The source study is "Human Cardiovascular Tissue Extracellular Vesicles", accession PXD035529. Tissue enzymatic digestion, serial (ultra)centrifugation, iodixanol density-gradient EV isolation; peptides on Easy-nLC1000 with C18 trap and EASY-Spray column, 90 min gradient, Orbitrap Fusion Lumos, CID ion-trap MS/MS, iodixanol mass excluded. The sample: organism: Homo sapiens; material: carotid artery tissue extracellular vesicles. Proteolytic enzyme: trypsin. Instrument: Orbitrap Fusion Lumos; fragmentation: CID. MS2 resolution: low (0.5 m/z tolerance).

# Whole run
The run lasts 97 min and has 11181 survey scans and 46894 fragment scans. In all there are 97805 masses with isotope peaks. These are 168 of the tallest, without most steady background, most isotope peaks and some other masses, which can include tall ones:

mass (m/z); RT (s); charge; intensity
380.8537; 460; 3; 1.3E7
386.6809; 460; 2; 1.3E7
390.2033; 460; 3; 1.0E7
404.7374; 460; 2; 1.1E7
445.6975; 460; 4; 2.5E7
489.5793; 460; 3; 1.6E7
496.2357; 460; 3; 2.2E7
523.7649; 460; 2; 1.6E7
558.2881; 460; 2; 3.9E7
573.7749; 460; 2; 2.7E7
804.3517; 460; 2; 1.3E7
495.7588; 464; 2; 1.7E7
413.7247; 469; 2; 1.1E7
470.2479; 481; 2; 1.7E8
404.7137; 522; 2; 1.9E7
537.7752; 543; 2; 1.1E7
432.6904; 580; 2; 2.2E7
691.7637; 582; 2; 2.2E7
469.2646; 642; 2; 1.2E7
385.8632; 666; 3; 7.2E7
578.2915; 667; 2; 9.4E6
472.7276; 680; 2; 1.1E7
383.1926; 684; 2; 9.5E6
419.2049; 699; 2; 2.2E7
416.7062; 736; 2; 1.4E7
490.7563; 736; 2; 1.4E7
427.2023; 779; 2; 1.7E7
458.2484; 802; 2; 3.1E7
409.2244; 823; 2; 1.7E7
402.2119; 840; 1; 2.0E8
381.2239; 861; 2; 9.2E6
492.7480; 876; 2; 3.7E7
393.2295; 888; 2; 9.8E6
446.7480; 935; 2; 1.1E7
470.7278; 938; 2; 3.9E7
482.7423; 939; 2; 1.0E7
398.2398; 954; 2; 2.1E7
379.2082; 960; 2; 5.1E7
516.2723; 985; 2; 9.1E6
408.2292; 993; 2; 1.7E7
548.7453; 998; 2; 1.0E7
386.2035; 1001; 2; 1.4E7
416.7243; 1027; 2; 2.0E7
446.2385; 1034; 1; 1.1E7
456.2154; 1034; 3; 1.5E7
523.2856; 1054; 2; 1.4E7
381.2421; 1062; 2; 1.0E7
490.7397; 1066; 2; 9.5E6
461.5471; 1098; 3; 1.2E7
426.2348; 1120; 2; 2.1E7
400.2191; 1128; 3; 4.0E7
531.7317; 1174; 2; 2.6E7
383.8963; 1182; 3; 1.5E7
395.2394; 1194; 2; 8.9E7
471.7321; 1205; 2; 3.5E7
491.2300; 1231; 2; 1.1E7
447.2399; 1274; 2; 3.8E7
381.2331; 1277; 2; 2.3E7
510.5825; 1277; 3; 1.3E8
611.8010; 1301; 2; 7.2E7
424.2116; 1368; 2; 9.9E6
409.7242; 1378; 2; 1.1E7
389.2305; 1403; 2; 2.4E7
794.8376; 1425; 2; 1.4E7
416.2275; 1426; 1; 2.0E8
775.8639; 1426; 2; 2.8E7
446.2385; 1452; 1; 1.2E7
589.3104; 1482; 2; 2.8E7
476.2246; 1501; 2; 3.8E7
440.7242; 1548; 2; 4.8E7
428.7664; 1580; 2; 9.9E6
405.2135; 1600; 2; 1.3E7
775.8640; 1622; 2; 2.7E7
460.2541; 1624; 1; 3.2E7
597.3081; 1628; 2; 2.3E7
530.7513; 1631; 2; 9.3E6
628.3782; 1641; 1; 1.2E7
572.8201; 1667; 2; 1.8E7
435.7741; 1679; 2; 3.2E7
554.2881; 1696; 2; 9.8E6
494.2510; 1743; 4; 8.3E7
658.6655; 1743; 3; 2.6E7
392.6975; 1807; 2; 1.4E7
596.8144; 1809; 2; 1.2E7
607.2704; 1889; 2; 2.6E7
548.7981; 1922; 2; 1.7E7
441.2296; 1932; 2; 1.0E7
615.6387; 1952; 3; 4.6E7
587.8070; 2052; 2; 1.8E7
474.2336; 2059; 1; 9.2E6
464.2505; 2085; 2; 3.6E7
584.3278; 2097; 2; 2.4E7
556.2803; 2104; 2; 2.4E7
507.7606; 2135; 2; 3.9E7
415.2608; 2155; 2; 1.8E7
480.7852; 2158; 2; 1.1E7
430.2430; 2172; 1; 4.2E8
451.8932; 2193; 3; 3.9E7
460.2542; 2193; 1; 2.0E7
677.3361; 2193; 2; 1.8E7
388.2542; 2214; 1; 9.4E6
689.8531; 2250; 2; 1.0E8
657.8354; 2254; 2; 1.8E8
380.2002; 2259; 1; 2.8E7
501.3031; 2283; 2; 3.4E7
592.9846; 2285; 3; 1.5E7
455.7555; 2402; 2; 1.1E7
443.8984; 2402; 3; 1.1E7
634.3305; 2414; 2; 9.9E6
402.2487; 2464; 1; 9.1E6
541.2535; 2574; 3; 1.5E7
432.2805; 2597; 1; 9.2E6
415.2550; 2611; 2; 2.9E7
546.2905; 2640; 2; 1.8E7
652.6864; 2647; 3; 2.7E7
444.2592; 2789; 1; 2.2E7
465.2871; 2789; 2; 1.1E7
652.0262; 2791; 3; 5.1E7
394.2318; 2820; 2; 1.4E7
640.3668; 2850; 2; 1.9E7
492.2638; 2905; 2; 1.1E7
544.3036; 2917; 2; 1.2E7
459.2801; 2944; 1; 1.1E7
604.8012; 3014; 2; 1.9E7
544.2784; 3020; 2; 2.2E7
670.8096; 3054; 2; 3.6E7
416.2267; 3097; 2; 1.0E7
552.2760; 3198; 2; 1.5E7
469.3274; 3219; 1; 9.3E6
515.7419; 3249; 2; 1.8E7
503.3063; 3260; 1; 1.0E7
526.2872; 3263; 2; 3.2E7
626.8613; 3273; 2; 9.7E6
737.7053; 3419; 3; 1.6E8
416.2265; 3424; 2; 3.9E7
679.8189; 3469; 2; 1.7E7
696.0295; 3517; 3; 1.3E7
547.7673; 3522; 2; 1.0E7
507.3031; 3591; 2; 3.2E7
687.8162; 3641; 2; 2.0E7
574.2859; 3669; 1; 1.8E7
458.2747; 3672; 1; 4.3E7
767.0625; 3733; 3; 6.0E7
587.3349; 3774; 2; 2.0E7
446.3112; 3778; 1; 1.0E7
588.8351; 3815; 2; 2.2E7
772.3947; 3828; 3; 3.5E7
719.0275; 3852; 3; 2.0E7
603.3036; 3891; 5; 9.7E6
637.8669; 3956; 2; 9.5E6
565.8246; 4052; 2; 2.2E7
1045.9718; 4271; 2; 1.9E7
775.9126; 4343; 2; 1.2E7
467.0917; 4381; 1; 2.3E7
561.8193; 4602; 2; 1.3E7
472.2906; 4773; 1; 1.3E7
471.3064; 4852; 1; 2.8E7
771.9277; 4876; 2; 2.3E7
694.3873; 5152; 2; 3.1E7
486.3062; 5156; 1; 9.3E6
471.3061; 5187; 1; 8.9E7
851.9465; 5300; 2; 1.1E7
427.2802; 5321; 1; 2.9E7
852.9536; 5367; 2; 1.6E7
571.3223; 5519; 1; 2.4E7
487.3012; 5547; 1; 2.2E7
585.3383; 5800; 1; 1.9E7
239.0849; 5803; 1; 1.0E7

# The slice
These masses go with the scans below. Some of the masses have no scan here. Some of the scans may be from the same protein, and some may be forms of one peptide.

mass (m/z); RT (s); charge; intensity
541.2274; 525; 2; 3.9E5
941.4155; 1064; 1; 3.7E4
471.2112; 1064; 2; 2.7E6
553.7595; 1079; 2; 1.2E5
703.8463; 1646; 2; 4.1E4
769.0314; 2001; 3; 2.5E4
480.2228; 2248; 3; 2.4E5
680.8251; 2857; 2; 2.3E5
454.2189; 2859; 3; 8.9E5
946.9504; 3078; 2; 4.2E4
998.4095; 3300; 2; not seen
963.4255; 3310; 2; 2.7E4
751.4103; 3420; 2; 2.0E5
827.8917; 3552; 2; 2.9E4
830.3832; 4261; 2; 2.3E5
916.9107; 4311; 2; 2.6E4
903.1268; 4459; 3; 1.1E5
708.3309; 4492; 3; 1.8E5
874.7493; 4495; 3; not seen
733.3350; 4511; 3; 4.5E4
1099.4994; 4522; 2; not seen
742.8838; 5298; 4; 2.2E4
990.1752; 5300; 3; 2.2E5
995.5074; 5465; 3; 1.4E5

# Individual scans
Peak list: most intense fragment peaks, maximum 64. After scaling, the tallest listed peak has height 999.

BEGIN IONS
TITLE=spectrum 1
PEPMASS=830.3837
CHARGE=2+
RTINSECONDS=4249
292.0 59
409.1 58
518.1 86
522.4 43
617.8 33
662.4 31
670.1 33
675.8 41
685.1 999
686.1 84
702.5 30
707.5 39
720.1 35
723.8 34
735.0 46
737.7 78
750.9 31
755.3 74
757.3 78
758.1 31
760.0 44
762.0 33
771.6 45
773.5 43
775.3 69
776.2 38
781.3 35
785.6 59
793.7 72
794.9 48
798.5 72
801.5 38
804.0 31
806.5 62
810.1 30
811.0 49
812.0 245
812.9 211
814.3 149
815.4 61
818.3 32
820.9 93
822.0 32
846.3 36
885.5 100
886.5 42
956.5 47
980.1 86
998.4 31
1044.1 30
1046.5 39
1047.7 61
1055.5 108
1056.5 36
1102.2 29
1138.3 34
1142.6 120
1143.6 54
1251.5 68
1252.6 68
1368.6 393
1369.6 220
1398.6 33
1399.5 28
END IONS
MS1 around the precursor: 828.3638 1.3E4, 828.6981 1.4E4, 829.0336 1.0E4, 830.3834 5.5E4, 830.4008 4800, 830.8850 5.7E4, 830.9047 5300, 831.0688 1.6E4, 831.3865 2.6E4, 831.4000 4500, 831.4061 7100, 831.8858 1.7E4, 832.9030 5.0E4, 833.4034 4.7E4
Assignments: 409.1 = y3 +FDK, 522.4 = y4 +L, 814.3 = y6 +EY, 885.5 = y7 +A, 998.4 = y8 +L, 1055.5 = y9 +G, 1142.6 = y10 +S, 1368.6 = y12 +PE, 685.1 = y12++, 292.0 = b3 +M(diox)GA, 518.1 = b5 +PE, 775.3 = b8 +SGL, 846.3 = b9 +A, 1138.3 = b11 +EY, 1251.5 = b12 +L, 1398.6 = b13 +F, 757.3 = b8-H2O, 818.3 = a9, 758.1 = b8-H2O isotope, 776.2 = b8 isotope, 815.4 = y6 isotope, 886.5 = y7 isotope, 1056.5 = y9 isotope, 1143.6 = y10 isotope, 1369.6 = y12 isotope, 1399.5 = b13 isotope
Putative IDs:
- M(diox)GAPESGLAEYLFDK | 90%
Protein: Ferritin heavy chain (FTH1, P02794)

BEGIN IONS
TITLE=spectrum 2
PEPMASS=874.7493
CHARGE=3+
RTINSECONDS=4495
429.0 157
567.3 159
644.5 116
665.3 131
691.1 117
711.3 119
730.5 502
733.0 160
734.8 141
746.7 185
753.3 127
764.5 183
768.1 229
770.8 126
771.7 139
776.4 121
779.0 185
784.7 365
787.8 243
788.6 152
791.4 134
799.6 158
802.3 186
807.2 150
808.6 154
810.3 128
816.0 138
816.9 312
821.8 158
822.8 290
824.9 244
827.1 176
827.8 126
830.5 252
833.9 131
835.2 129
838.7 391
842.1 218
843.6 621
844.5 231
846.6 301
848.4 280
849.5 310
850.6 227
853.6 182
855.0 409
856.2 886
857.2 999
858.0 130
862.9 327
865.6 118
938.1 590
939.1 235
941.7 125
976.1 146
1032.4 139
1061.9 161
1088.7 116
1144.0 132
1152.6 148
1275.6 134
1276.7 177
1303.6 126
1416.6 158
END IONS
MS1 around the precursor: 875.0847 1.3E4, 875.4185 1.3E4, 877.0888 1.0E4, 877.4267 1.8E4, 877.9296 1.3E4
Assignments: 567.3 = y4, 730.5 = y5 +Y, 843.6 = y6 +L, 1088.7 = y9 +GST, 976.1 = y17++, 1275.6 = b11, 768.1 = b14++ +SAT, 938.1 = b18-H2O++, 844.5 = y6 isotope
Putative IDs:
- DGEQLENNYLVSATGSTLYTQYR | 90%
Protein: Embigin (EMB, Q6PCB8)

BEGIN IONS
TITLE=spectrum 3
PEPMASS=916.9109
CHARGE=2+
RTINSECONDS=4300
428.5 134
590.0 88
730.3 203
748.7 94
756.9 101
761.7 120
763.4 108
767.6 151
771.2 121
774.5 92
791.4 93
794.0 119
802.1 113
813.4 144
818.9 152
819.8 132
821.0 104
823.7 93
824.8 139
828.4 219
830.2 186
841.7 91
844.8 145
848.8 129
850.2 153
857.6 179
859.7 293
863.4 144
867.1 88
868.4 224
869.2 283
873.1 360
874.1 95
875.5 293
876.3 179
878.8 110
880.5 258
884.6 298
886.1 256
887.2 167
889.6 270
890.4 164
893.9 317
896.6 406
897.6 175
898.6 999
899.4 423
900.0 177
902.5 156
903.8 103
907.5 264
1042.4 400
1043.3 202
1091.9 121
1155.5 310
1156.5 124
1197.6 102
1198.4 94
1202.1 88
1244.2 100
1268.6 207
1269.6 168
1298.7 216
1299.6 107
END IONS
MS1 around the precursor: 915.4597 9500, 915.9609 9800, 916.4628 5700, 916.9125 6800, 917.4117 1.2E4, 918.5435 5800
Assignments: 1042.4 = y8, 1155.5 = y9 +L, 1268.6 = y10 +L, 791.4 = b7, 1043.3 = y8 isotope, 1156.5 = y9 isotope, 1269.6 = y10 isotope
Putative IDs:
- SDYAQLLEDM(diox)QNAFR | 40%
- none of these | 60%
Protein: V-type proton ATPase catalytic subunit A (ATP6V1A, P38606), if the peptide is right

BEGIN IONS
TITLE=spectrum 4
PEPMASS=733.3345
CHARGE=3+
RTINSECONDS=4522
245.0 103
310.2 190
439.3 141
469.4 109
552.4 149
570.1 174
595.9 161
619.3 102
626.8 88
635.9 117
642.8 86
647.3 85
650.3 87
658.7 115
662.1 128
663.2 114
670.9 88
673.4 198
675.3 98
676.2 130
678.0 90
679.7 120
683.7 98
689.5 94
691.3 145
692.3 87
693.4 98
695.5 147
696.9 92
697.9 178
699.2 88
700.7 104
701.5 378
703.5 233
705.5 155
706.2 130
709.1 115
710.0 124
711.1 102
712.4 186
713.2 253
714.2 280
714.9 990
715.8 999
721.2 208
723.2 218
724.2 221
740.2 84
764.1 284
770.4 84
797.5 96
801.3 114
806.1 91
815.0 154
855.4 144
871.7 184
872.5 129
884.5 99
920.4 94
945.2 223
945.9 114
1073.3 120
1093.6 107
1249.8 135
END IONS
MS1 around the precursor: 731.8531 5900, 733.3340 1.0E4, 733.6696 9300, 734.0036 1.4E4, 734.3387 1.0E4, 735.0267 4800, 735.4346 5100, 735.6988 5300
Assignments: 310.2 = y2 +YK, 439.3 = y3 +E, 552.4 = y4 +L, 740.2 = y6 +ST, 691.3 = y11++, 806.1 = y13++ +TQ, 855.4 = y14++ +V, 689.5 = b6, 1093.6 = b9 +QLY, 945.2 = b16++
Putative IDs:
- EM(ox)DPVTQLYTM(diox)TSTLEYK | 35%
- none of these | 65%
Protein: CD166 antigen (ALCAM, Q13740), if the peptide is right

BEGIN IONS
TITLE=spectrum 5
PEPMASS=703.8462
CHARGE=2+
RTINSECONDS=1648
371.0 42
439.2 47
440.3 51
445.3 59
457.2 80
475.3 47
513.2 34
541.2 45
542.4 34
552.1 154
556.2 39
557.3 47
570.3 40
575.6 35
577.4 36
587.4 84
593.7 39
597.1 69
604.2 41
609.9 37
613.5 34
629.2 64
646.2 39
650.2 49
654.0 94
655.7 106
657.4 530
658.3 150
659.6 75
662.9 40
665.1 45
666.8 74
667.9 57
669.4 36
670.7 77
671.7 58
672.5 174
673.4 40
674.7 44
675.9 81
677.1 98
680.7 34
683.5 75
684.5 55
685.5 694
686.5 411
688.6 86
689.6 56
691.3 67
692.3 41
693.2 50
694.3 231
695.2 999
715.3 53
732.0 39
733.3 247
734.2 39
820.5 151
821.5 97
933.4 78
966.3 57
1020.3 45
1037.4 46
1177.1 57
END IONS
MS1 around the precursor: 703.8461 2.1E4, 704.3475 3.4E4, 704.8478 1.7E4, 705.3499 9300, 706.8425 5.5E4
Assignments: 657.4 = y6, 820.5 = y7 +M(diox), 933.4 = y8 +L, 587.4 = b5, 457.2 = b4-NH3, 570.3 = b5-NH3, 733.3 = b6-NH3, 695.2 = precursor-H2O++, 658.3 = y6 isotope, 734.2 = b6-NH3 isotope, 821.5 = y7 isotope
Putative IDs:
- QEESLM(diox)PSQVVK | 40%
- none of these | 60%
Protein: EH domain-containing protein 1 (EHD1, Q9H4M9), if the peptide is right

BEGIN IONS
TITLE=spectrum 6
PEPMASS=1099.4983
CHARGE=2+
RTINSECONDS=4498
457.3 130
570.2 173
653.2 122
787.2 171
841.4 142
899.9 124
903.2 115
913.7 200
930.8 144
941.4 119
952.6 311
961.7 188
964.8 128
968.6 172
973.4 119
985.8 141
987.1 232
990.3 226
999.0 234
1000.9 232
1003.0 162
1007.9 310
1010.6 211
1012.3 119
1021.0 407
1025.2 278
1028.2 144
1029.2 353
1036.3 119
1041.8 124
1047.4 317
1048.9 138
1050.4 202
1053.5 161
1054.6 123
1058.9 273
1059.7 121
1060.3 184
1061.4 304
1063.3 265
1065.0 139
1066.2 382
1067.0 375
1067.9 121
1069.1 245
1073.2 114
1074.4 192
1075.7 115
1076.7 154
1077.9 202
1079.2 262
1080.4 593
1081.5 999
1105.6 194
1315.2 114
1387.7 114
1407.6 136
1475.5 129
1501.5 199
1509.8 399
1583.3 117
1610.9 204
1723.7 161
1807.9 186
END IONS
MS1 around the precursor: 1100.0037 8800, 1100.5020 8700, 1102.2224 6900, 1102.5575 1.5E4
Assignments: 653.2 = y5, 841.4 = y7 +TS, 1105.6 = y9 +TM(diox), 1509.8 = y12 +QLY, 1610.9 = y13 +T, 961.7 = y16++ +DPV, 952.6 = y16-H2O++, 570.2 = b5-H2O
Putative IDs:
- EM(ox)DPVTQLYTM(diox)TSTLEYK | 40%
- none of these | 60%
Protein: CD166 antigen (ALCAM, Q13740), if the peptide is right

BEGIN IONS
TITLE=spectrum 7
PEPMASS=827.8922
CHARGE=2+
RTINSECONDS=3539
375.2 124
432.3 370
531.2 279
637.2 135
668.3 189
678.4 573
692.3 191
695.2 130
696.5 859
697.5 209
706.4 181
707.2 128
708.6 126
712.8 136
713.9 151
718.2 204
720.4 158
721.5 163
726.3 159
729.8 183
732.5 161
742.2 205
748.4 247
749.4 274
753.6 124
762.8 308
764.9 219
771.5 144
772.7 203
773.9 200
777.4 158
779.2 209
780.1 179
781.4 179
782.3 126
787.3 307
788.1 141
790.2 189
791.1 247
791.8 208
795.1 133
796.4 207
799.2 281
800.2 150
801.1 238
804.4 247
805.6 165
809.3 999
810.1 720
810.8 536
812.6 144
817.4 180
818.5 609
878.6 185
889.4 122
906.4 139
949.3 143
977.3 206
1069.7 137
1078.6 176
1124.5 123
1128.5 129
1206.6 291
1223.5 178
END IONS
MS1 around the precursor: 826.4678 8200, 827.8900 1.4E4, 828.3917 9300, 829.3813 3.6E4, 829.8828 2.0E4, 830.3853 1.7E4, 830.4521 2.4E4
Assignments: 375.2 = y3 +AER, 432.3 = y4 +G, 531.2 = y5 +V, 678.4 = y6 +F, 749.4 = y7 +A, 878.6 = y8 +E, 949.3 = y9 +A, 1078.6 = y10 +E, 1206.6 = y11 +Q, 706.4 = b6, 777.4 = b7 +A, 906.4 = b8 +E, 977.3 = b9 +A, 1124.5 = b10 +F, 1223.5 = b11 +V, 889.4 = b8-NH3, 818.5 = precursor-H2O++
Putative IDs:
- AM(diox)TLQEAEAFVGAER | 85%
- none of these | 15%
Protein: Plexin-B2 (PLXNB2, O15031)

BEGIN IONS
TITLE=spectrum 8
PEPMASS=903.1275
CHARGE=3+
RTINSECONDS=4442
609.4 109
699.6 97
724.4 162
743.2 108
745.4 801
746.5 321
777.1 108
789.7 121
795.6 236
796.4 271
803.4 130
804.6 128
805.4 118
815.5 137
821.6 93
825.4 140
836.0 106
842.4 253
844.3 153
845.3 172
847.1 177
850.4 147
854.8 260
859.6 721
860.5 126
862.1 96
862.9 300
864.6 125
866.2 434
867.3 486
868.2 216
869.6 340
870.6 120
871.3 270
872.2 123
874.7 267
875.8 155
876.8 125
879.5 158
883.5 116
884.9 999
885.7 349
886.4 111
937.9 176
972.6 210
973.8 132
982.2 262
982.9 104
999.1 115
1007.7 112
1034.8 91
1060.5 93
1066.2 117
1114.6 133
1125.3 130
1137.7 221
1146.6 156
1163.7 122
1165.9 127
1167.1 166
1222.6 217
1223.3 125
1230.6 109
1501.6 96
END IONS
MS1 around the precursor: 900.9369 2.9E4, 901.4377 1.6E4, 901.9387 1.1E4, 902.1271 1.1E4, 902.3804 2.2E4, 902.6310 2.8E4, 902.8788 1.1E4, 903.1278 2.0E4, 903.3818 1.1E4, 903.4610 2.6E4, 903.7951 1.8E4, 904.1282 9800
Assignments: 745.4 = y7, 859.6 = y8 +N, 972.6 = y9 +L, 825.4 = b15++, 982.2 = b18++ +SLN, 1167.1 = b22++, 1007.7 = y18++ or b10, 746.5 = y7 isotope, 860.5 = y8 isotope
Putative IDs:
- SM(diox)IASTAITVHYLDLSLNPSGEVTR | 25%
- none of these | 75%
Protein: CD166 antigen (ALCAM, Q13740), if the peptide is right

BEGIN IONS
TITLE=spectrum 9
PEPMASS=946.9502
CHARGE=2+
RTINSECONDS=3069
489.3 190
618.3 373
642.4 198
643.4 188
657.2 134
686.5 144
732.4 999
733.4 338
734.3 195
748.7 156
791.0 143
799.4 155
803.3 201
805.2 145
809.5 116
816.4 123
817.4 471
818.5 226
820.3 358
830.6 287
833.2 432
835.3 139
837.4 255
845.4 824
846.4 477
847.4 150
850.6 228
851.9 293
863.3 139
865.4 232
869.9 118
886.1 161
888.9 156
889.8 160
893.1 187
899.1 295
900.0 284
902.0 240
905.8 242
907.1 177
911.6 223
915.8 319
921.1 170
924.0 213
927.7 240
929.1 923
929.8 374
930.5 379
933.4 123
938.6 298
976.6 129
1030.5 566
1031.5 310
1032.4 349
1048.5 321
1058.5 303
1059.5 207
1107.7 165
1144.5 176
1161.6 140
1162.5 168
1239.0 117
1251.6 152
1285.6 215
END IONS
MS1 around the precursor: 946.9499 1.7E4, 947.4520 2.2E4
Assignments: 489.3 = y5, 618.3 = y6 +E, 732.4 = y7 +N, 845.4 = y8 +I, 1058.5 = y10 +NV, 1285.6 = y12 +NL, 833.2 = y15++ +TDM(diox), 835.3 = b7, 1048.5 = b9 +NV, 1161.6 = b10 +I, 817.4 = b7-H2O, 1144.5 = b10-NH3, 733.4 = y7 isotope, 818.5 = b7-H2O isotope, 846.4 = y8 isotope, 1059.5 = y10 isotope
Putative IDs:
- EVTDM(diox)NLNVINEGGIDK | 40%
- none of these | 60%
Protein: Protein Niban 2 (NIBAN2, Q96TA1), if the peptide is right

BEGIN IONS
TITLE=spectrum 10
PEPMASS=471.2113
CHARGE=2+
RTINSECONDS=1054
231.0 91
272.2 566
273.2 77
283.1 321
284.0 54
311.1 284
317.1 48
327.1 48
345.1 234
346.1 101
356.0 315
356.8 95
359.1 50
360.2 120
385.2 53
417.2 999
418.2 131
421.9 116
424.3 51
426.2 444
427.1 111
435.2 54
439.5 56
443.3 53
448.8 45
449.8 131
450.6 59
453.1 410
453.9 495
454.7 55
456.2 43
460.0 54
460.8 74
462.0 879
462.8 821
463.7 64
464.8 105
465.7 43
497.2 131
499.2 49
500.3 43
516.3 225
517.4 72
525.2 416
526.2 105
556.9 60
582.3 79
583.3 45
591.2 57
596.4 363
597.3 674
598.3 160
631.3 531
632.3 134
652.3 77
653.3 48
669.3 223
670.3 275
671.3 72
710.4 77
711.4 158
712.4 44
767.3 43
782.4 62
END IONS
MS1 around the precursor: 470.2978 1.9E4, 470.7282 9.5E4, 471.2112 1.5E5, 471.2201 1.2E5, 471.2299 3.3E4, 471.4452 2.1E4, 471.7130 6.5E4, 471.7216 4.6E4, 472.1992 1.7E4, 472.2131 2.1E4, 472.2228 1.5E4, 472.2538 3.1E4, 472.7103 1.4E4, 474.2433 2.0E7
Assignments: 360.2 = y3 +GQR, 417.2 = y4 +G, 516.3 = y5 +V, 631.3 = y6 +D, 311.1 = b2 +M(diox)F, 426.2 = b3 +D, 525.2 = b4 +V, 582.3 = b5 +G, 767.3 = b7 +GQ, 499.2 = y5-NH3, 283.1 = a2, 497.2 = a4, 462.0 = precursor-H2O++, 418.2 = y4 isotope, 427.1 = b3 isotope, 517.4 = y5 isotope, 526.2 = b4 isotope, 632.3 = y6 isotope
Putative IDs:
- M(diox)FDVGGQR | 85%
- none of these | 15%
Protein: Guanine nucleotide-binding protein G(s) subunit alpha isoforms short (GNAS, P63092) (or a close relative)

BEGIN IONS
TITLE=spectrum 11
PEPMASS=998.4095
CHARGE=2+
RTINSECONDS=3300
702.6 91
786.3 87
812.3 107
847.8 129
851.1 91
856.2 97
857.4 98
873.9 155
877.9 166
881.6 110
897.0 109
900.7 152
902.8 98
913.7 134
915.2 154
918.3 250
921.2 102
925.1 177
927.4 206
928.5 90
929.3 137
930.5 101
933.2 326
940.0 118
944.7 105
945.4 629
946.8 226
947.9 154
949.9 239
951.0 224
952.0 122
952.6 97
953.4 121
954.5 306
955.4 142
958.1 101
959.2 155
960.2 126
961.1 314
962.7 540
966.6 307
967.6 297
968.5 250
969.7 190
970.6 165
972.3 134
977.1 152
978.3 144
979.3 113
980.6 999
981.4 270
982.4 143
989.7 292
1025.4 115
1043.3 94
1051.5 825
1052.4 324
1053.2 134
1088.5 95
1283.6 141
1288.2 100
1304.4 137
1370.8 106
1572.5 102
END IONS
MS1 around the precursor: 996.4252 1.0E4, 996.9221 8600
Assignments: 786.3 = y6, 857.4 = y7 +A, 954.5 = y8 +P, 1051.5 = y9 +P, 1572.5 = y13, 925.1 = y15++ +LY, 945.4 = b7, 927.4 = b7-H2O, 1025.4 = b8-NH3, 989.7 = precursor-H2O++, 928.5 = b7-H2O isotope, 955.4 = y8 isotope, 1052.4 = y9 isotope
Putative IDs:
- M(ox)LYDM(diox)ENPPADEYFGR | 40%
- none of these | 60%
Protein: Lipoma-preferred partner (LPP, Q93052), if the peptide is right

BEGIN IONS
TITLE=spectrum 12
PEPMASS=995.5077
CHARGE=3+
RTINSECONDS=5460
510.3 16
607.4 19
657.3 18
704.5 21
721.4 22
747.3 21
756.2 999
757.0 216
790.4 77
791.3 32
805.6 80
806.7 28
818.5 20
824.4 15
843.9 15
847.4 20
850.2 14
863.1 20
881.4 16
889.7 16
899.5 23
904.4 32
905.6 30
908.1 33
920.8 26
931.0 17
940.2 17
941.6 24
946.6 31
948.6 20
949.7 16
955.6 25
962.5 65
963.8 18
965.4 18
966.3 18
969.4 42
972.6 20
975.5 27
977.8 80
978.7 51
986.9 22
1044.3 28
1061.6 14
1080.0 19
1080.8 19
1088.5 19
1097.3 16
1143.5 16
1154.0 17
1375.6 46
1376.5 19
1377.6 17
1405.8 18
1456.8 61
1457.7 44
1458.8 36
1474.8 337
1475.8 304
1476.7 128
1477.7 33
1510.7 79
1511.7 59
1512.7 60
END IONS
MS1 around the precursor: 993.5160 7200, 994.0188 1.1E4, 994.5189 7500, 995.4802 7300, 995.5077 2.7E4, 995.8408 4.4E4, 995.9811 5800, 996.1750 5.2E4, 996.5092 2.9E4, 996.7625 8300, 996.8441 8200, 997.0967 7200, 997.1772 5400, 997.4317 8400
Assignments: 790.4 = y6, 904.4 = y7 +N, 975.5 = y8 +A, 1510.7 = y13, 756.2 = y13++, 805.6 = y14++ +V, 962.5 = y17++ +SNL, 1044.3 = y18++ +M(diox), 1375.6 = b13, 1474.8 = b14 +V, 1456.8 = b14-H2O, 791.3 = y6 isotope, 1376.5 = b13 isotope, 1475.8 = b14 isotope, 1511.7 = y13 isotope
Putative IDs:
- EAIETIVAAM(diox)SNLVPPVELANPENQFR | 25%
- none of these | 75%
Protein: Guanine nucleotide-binding protein G(s) subunit alpha isoforms short (GNAS, P63092), if the peptide is right

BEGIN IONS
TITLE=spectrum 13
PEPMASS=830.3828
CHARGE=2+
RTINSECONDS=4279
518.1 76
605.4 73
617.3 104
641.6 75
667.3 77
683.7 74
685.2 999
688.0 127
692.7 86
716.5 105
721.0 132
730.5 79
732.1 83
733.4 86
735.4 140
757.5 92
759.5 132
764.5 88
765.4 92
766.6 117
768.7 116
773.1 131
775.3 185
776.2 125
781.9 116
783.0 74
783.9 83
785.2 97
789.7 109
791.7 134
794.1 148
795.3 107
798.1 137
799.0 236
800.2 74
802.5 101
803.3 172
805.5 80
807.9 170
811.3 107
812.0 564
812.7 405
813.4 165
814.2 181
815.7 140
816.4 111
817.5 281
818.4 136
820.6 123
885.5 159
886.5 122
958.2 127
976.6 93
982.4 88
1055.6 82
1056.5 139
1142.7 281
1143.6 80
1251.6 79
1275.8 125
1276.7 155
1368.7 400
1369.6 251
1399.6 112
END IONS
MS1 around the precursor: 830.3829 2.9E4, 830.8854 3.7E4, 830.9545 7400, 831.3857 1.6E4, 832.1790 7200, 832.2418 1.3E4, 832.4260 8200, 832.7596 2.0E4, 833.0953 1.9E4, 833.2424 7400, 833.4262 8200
Same precursor as scan 1. The peaks in common include scan 1's b5, b8, b12, y7, y9, y10 and y12.
Assignments: 885.5 = y7, 1055.6 = y9 +GL, 1142.7 = y10 +S, 1368.7 = y12 +PE, 518.1 = b5, 605.4 = b6 +S, 775.3 = b8 +GL, 1251.6 = b12, 667.3 = y5-H2O, 685.2 = y12++ or y5, 1143.6 = y10 isotope, 1369.6 = y12 isotope
Putative IDs:
- M(diox)GAPESGLAEYLFDK | 85%
- none of these | 15%
Protein: Ferritin heavy chain (FTH1, P02794)

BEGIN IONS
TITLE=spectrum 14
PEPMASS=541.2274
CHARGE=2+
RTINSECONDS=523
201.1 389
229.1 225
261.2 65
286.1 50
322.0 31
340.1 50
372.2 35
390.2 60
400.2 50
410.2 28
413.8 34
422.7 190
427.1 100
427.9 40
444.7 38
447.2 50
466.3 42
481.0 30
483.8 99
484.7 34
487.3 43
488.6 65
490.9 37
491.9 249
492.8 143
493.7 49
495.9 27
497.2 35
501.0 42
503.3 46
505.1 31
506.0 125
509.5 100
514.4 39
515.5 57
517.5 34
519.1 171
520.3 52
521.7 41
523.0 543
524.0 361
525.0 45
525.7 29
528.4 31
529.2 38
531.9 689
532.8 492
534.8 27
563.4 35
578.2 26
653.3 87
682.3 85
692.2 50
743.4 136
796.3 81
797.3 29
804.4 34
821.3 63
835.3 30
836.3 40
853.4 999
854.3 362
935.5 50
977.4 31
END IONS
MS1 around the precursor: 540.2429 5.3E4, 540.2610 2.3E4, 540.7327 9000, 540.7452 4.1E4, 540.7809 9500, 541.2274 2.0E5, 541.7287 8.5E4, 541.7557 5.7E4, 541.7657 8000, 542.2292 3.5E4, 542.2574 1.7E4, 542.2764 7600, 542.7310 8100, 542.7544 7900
Assignments: 261.2 = y2 +NK, 390.2 = y3 +E, 519.1 = y4 +E, 682.3 = y5 +M(diox), 796.3 = y6 +N, 853.4 = y7 +G, 427.1 = y7++, 483.8 = y8++ +L, 229.1 = b2 +DL, 286.1 = b3 +G, 400.2 = b4 +N, 692.2 = b6 +M(diox)E, 821.3 = b7 +E, 835.3 = y7-H2O, 836.3 = y7-NH3, 201.1 = a2, 531.9 = precursor-H2O++, 520.3 = y4 isotope, 797.3 = y6 isotope, 854.3 = y7 isotope
Putative IDs:
- DLGNM(diox)EENK | 90%
Protein: CD166 antigen (ALCAM, Q13740)

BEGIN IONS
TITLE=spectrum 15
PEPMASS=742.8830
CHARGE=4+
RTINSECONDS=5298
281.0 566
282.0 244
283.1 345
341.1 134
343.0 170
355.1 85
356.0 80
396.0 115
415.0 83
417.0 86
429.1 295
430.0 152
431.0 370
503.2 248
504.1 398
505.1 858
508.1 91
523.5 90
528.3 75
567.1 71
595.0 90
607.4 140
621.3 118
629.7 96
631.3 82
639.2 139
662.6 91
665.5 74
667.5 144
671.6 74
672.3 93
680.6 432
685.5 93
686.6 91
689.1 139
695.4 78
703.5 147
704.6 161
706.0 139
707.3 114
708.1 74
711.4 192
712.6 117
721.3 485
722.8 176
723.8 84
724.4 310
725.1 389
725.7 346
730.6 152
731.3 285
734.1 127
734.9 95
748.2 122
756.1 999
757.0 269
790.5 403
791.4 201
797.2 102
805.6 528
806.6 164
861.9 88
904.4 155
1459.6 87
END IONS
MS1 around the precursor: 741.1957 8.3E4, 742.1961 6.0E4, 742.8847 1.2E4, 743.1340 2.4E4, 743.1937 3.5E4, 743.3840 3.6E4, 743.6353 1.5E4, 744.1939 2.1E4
Assignments: 283.1 = y4++, 790.5 = y6 +PE, 904.4 = y7 +N, 707.3 = y12++, 756.1 = y13++ +P, 805.6 = y14++ +V, 861.9 = y15++ +L, 567.1 = b11++, 680.6 = b13++ +NL, 639.2 = b6-H2O, 671.6 = b13-H2O++, 791.4 = y6 isotope
Putative IDs:
- EAIETIVAAM(ox)SNLVPPVELANPENQFR | 90%
Protein: Guanine nucleotide-binding protein G(s) subunit alpha isoforms short (GNAS, P63092)

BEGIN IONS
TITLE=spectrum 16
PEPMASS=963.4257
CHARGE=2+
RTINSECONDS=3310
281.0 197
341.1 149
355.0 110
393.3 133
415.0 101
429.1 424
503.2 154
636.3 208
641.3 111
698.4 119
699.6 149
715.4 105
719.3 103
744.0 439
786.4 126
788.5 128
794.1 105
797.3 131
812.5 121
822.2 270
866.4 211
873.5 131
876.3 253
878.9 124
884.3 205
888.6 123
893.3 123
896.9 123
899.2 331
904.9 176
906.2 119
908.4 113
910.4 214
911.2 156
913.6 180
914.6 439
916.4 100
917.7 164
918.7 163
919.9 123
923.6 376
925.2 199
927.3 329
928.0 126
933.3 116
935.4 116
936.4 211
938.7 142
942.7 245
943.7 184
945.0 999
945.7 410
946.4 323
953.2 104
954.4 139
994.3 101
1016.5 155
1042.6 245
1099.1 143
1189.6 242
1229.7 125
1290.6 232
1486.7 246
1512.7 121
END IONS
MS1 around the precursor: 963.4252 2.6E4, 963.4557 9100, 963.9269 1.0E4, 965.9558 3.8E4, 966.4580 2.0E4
Assignments: 393.3 = y3 +AFR, 641.3 = y5 +TF, 698.4 = y6 +G, 914.6 = y8 +ES, 1042.6 = y9 +Q, 1189.6 = y10 +M(ox), 1290.6 = y11 +T, 1486.7 = y13 +PV, 744.0 = y13++, 636.3 = b5, 884.3 = b7 +TM(ox), 719.3 = b6-H2O, 866.4 = b7-H2O, 954.4 = precursor-H2O++
Putative IDs:
- FM(diox)EPVTM(ox)QESGTFAFR | 85%
- none of these | 15%
Protein: Plexin-B2 (PLXNB2, O15031)

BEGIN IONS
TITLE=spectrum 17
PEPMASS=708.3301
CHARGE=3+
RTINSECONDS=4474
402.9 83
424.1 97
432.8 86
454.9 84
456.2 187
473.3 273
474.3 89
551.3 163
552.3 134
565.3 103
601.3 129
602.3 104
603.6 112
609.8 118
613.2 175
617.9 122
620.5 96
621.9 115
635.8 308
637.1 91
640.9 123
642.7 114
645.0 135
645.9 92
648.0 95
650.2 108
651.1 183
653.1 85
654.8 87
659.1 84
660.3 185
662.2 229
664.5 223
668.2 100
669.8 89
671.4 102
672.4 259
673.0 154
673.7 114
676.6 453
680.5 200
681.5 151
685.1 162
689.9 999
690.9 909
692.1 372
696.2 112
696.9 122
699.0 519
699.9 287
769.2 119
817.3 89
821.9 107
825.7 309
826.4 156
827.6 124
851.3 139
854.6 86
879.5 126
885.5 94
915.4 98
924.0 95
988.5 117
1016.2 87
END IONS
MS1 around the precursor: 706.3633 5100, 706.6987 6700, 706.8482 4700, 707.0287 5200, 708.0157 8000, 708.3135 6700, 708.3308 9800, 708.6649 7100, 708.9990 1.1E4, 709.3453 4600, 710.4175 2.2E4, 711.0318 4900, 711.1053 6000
Assignments: 551.3 = y4, 664.5 = y5 +I, 879.5 = y7 +SQ, 825.7 = y13++, 473.3 = b5, 915.4 = b16++, 474.3 = b5 isotope
Putative IDs:
- ATSNVFAM(diox)FDQSQIQEFK | 35%
- none of these | 65%
Protein: Myosin regulatory light chain 12A (MYL12A, P19105) (or a close relative), if the peptide is right

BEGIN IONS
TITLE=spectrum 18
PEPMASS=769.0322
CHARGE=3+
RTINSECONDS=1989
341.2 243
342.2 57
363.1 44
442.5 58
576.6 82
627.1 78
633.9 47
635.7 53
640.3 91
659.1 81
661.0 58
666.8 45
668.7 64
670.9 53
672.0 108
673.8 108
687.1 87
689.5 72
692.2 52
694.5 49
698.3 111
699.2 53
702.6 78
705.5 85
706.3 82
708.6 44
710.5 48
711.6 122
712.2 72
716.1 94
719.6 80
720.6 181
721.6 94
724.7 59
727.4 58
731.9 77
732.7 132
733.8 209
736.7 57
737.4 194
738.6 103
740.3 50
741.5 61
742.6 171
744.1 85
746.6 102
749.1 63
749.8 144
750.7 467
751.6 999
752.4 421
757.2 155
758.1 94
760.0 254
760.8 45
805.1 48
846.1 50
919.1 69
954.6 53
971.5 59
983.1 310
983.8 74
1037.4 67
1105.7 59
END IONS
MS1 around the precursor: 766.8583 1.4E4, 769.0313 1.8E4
Assignments: 341.2 = y3 +PPK, 698.3 = y6 +TQQ, 971.5 = y9 +SVS, 720.6 = y14++, 1037.4 = b9, 919.1 = b17++, 983.1 = b18++ +Q, 659.1 = b12-H2O++, 711.6 = b13++ or y14-H2O++, 699.2 = y6 isotope
Putative IDs:
- M(ox)ETTH(ox)SFGNPSISVSTQQPPK | 30%
- none of these | 70%
Protein: Lipoma-preferred partner (LPP, Q93052), if the peptide is right

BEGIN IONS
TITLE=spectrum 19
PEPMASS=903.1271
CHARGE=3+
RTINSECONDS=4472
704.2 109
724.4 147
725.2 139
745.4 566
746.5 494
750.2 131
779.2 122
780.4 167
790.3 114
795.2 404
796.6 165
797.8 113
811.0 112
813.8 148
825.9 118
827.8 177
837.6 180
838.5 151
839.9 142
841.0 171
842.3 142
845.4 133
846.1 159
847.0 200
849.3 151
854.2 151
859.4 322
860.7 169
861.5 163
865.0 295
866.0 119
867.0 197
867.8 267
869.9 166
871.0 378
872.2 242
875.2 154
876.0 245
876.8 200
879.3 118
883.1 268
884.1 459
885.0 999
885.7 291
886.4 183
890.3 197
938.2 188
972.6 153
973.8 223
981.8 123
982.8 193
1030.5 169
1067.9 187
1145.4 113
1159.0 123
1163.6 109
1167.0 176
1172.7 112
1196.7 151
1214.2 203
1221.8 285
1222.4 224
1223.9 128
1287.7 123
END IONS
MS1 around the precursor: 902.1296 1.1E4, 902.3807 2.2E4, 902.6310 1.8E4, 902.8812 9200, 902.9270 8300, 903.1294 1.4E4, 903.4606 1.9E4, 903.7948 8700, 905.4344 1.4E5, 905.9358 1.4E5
Assignments: -
Putative IDs: unknown

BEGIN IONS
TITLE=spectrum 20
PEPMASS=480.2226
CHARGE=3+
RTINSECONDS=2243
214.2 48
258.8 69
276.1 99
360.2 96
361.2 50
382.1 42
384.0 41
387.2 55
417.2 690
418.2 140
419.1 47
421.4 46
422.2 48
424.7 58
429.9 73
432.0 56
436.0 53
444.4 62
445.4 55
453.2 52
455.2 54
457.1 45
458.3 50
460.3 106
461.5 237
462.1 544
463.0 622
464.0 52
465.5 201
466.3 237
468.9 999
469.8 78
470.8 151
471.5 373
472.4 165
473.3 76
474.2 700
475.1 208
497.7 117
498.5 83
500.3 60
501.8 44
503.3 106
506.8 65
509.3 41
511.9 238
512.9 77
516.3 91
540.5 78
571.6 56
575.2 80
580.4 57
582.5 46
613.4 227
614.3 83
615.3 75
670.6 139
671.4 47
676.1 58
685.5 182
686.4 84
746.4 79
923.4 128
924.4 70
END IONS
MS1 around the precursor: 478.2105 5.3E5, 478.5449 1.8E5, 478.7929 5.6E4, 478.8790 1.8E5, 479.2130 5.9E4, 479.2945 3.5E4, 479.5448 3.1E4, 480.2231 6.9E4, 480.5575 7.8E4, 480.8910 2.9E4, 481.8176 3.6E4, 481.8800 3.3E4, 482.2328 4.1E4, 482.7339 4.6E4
Assignments: -
Putative IDs: unknown

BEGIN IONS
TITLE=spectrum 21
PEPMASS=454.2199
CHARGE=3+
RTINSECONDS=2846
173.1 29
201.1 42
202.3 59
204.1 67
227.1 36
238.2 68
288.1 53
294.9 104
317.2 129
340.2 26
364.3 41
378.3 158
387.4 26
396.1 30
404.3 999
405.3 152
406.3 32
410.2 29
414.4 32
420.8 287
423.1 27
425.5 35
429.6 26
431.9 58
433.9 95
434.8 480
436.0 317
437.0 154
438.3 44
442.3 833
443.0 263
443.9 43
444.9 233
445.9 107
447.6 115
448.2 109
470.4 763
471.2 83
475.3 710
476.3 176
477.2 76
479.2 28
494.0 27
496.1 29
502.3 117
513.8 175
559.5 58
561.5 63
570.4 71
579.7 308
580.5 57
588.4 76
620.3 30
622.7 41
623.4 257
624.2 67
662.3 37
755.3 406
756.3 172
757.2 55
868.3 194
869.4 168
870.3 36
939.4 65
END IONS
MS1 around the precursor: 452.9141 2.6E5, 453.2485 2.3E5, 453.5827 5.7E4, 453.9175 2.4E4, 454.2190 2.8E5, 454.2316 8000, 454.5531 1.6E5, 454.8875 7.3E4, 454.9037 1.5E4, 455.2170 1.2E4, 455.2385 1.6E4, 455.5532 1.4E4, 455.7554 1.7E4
Assignments: 204.1 = y2 +GK, 317.2 = y3 +L, 404.3 = y4 +S, 475.3 = y5 +A, 588.4 = y6 +L, 294.9 = y6++, 433.9 = y8++ +DM(diox), 502.3 = y9++ +H, 479.2 = b8++, 579.7 = b10++ +SL, 227.1 = b2-H2O, 340.2 = b3-H2O, 755.3 = b6-H2O, 378.3 = b6-H2O++, 868.3 = b7-H2O, 434.8 = b7-H2O++, 939.4 = b8-H2O, 470.4 = b8-H2O++, 513.8 = b9-H2O++, 448.2 = precursor-H2O+++, 405.3 = y4 isotope, 476.3 = y5 isotope, 756.3 = b6-H2O isotope
Putative IDs:
- EDLHDM(diox)LASLGK | 85%
- none of these | 15%
Protein: Myosin regulatory light chain 12A (MYL12A, P19105) (or a close relative)

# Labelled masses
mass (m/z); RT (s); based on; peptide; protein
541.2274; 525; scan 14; DLGNM(diox)EENK; ALCAM
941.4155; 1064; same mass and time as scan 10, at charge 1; M(diox)FDVGGQR; GNAS (or a close relative)
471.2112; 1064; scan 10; M(diox)FDVGGQR; GNAS (or a close relative)
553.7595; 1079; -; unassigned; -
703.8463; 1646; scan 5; QEESLM(diox)PSQVVK (only a guess); EHD1, if the peptide is right
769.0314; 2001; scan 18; M(ox)ETTH(ox)SFGNPSISVSTQQPPK (only a guess); LPP, if the peptide is right
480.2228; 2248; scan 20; unassigned; -
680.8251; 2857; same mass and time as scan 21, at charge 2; EDLHDM(diox)LASLGK; MYL12A (or a close relative)
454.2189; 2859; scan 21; EDLHDM(diox)LASLGK; MYL12A (or a close relative)
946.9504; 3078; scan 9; EVTDM(diox)NLNVINEGGIDK (only a guess); NIBAN2, if the peptide is right
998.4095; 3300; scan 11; M(ox)LYDM(diox)ENPPADEYFGR (only a guess); LPP, if the peptide is right
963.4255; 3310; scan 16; FM(diox)EPVTM(ox)QESGTFAFR; PLXNB2
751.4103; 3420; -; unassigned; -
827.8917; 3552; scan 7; AM(diox)TLQEAEAFVGAER; PLXNB2
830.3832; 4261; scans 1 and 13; M(diox)GAPESGLAEYLFDK; FTH1
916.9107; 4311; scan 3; SDYAQLLEDM(diox)QNAFR (only a guess); ATP6V1A, if the peptide is right
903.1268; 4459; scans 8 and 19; SM(diox)IASTAITVHYLDLSLNPSGEVTR (only a guess); ALCAM, if the peptide is right
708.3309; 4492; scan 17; ATSNVFAM(diox)FDQSQIQEFK (only a guess); MYL12A (or a close relative), if the peptide is right
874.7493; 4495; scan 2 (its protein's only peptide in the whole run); DGEQLENNYLVSATGSTLYTQYR; EMB (rests on one peptide)
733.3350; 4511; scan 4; EM(ox)DPVTQLYTM(diox)TSTLEYK (only a guess); ALCAM, if the peptide is right
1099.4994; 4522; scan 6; EM(ox)DPVTQLYTM(diox)TSTLEYK (only a guess); ALCAM, if the peptide is right
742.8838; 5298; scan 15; EAIETIVAAM(ox)SNLVPPVELANPENQFR; GNAS
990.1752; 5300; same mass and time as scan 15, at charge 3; EAIETIVAAM(ox)SNLVPPVELANPENQFR; GNAS
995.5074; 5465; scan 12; EAIETIVAAM(diox)SNLVPPVELANPENQFR (only a guess); GNAS, if the peptide is right

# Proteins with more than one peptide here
- Scans 7 and 16: 2 peptides of Plexin-B2 (PLXNB2, O15031). These scans cover residues 709-724 and 1122-1136 of its 1838 residues.
- Scans 10 and 15: 2 peptides of Guanine nucleotide-binding protein G(s) subunit alpha isoforms short (GNAS, P63092). These scans cover residues 101-127 and 221-228 of its 394 residues. 1 of the peptides could also come from a close relative. Scan 12 may belong here too.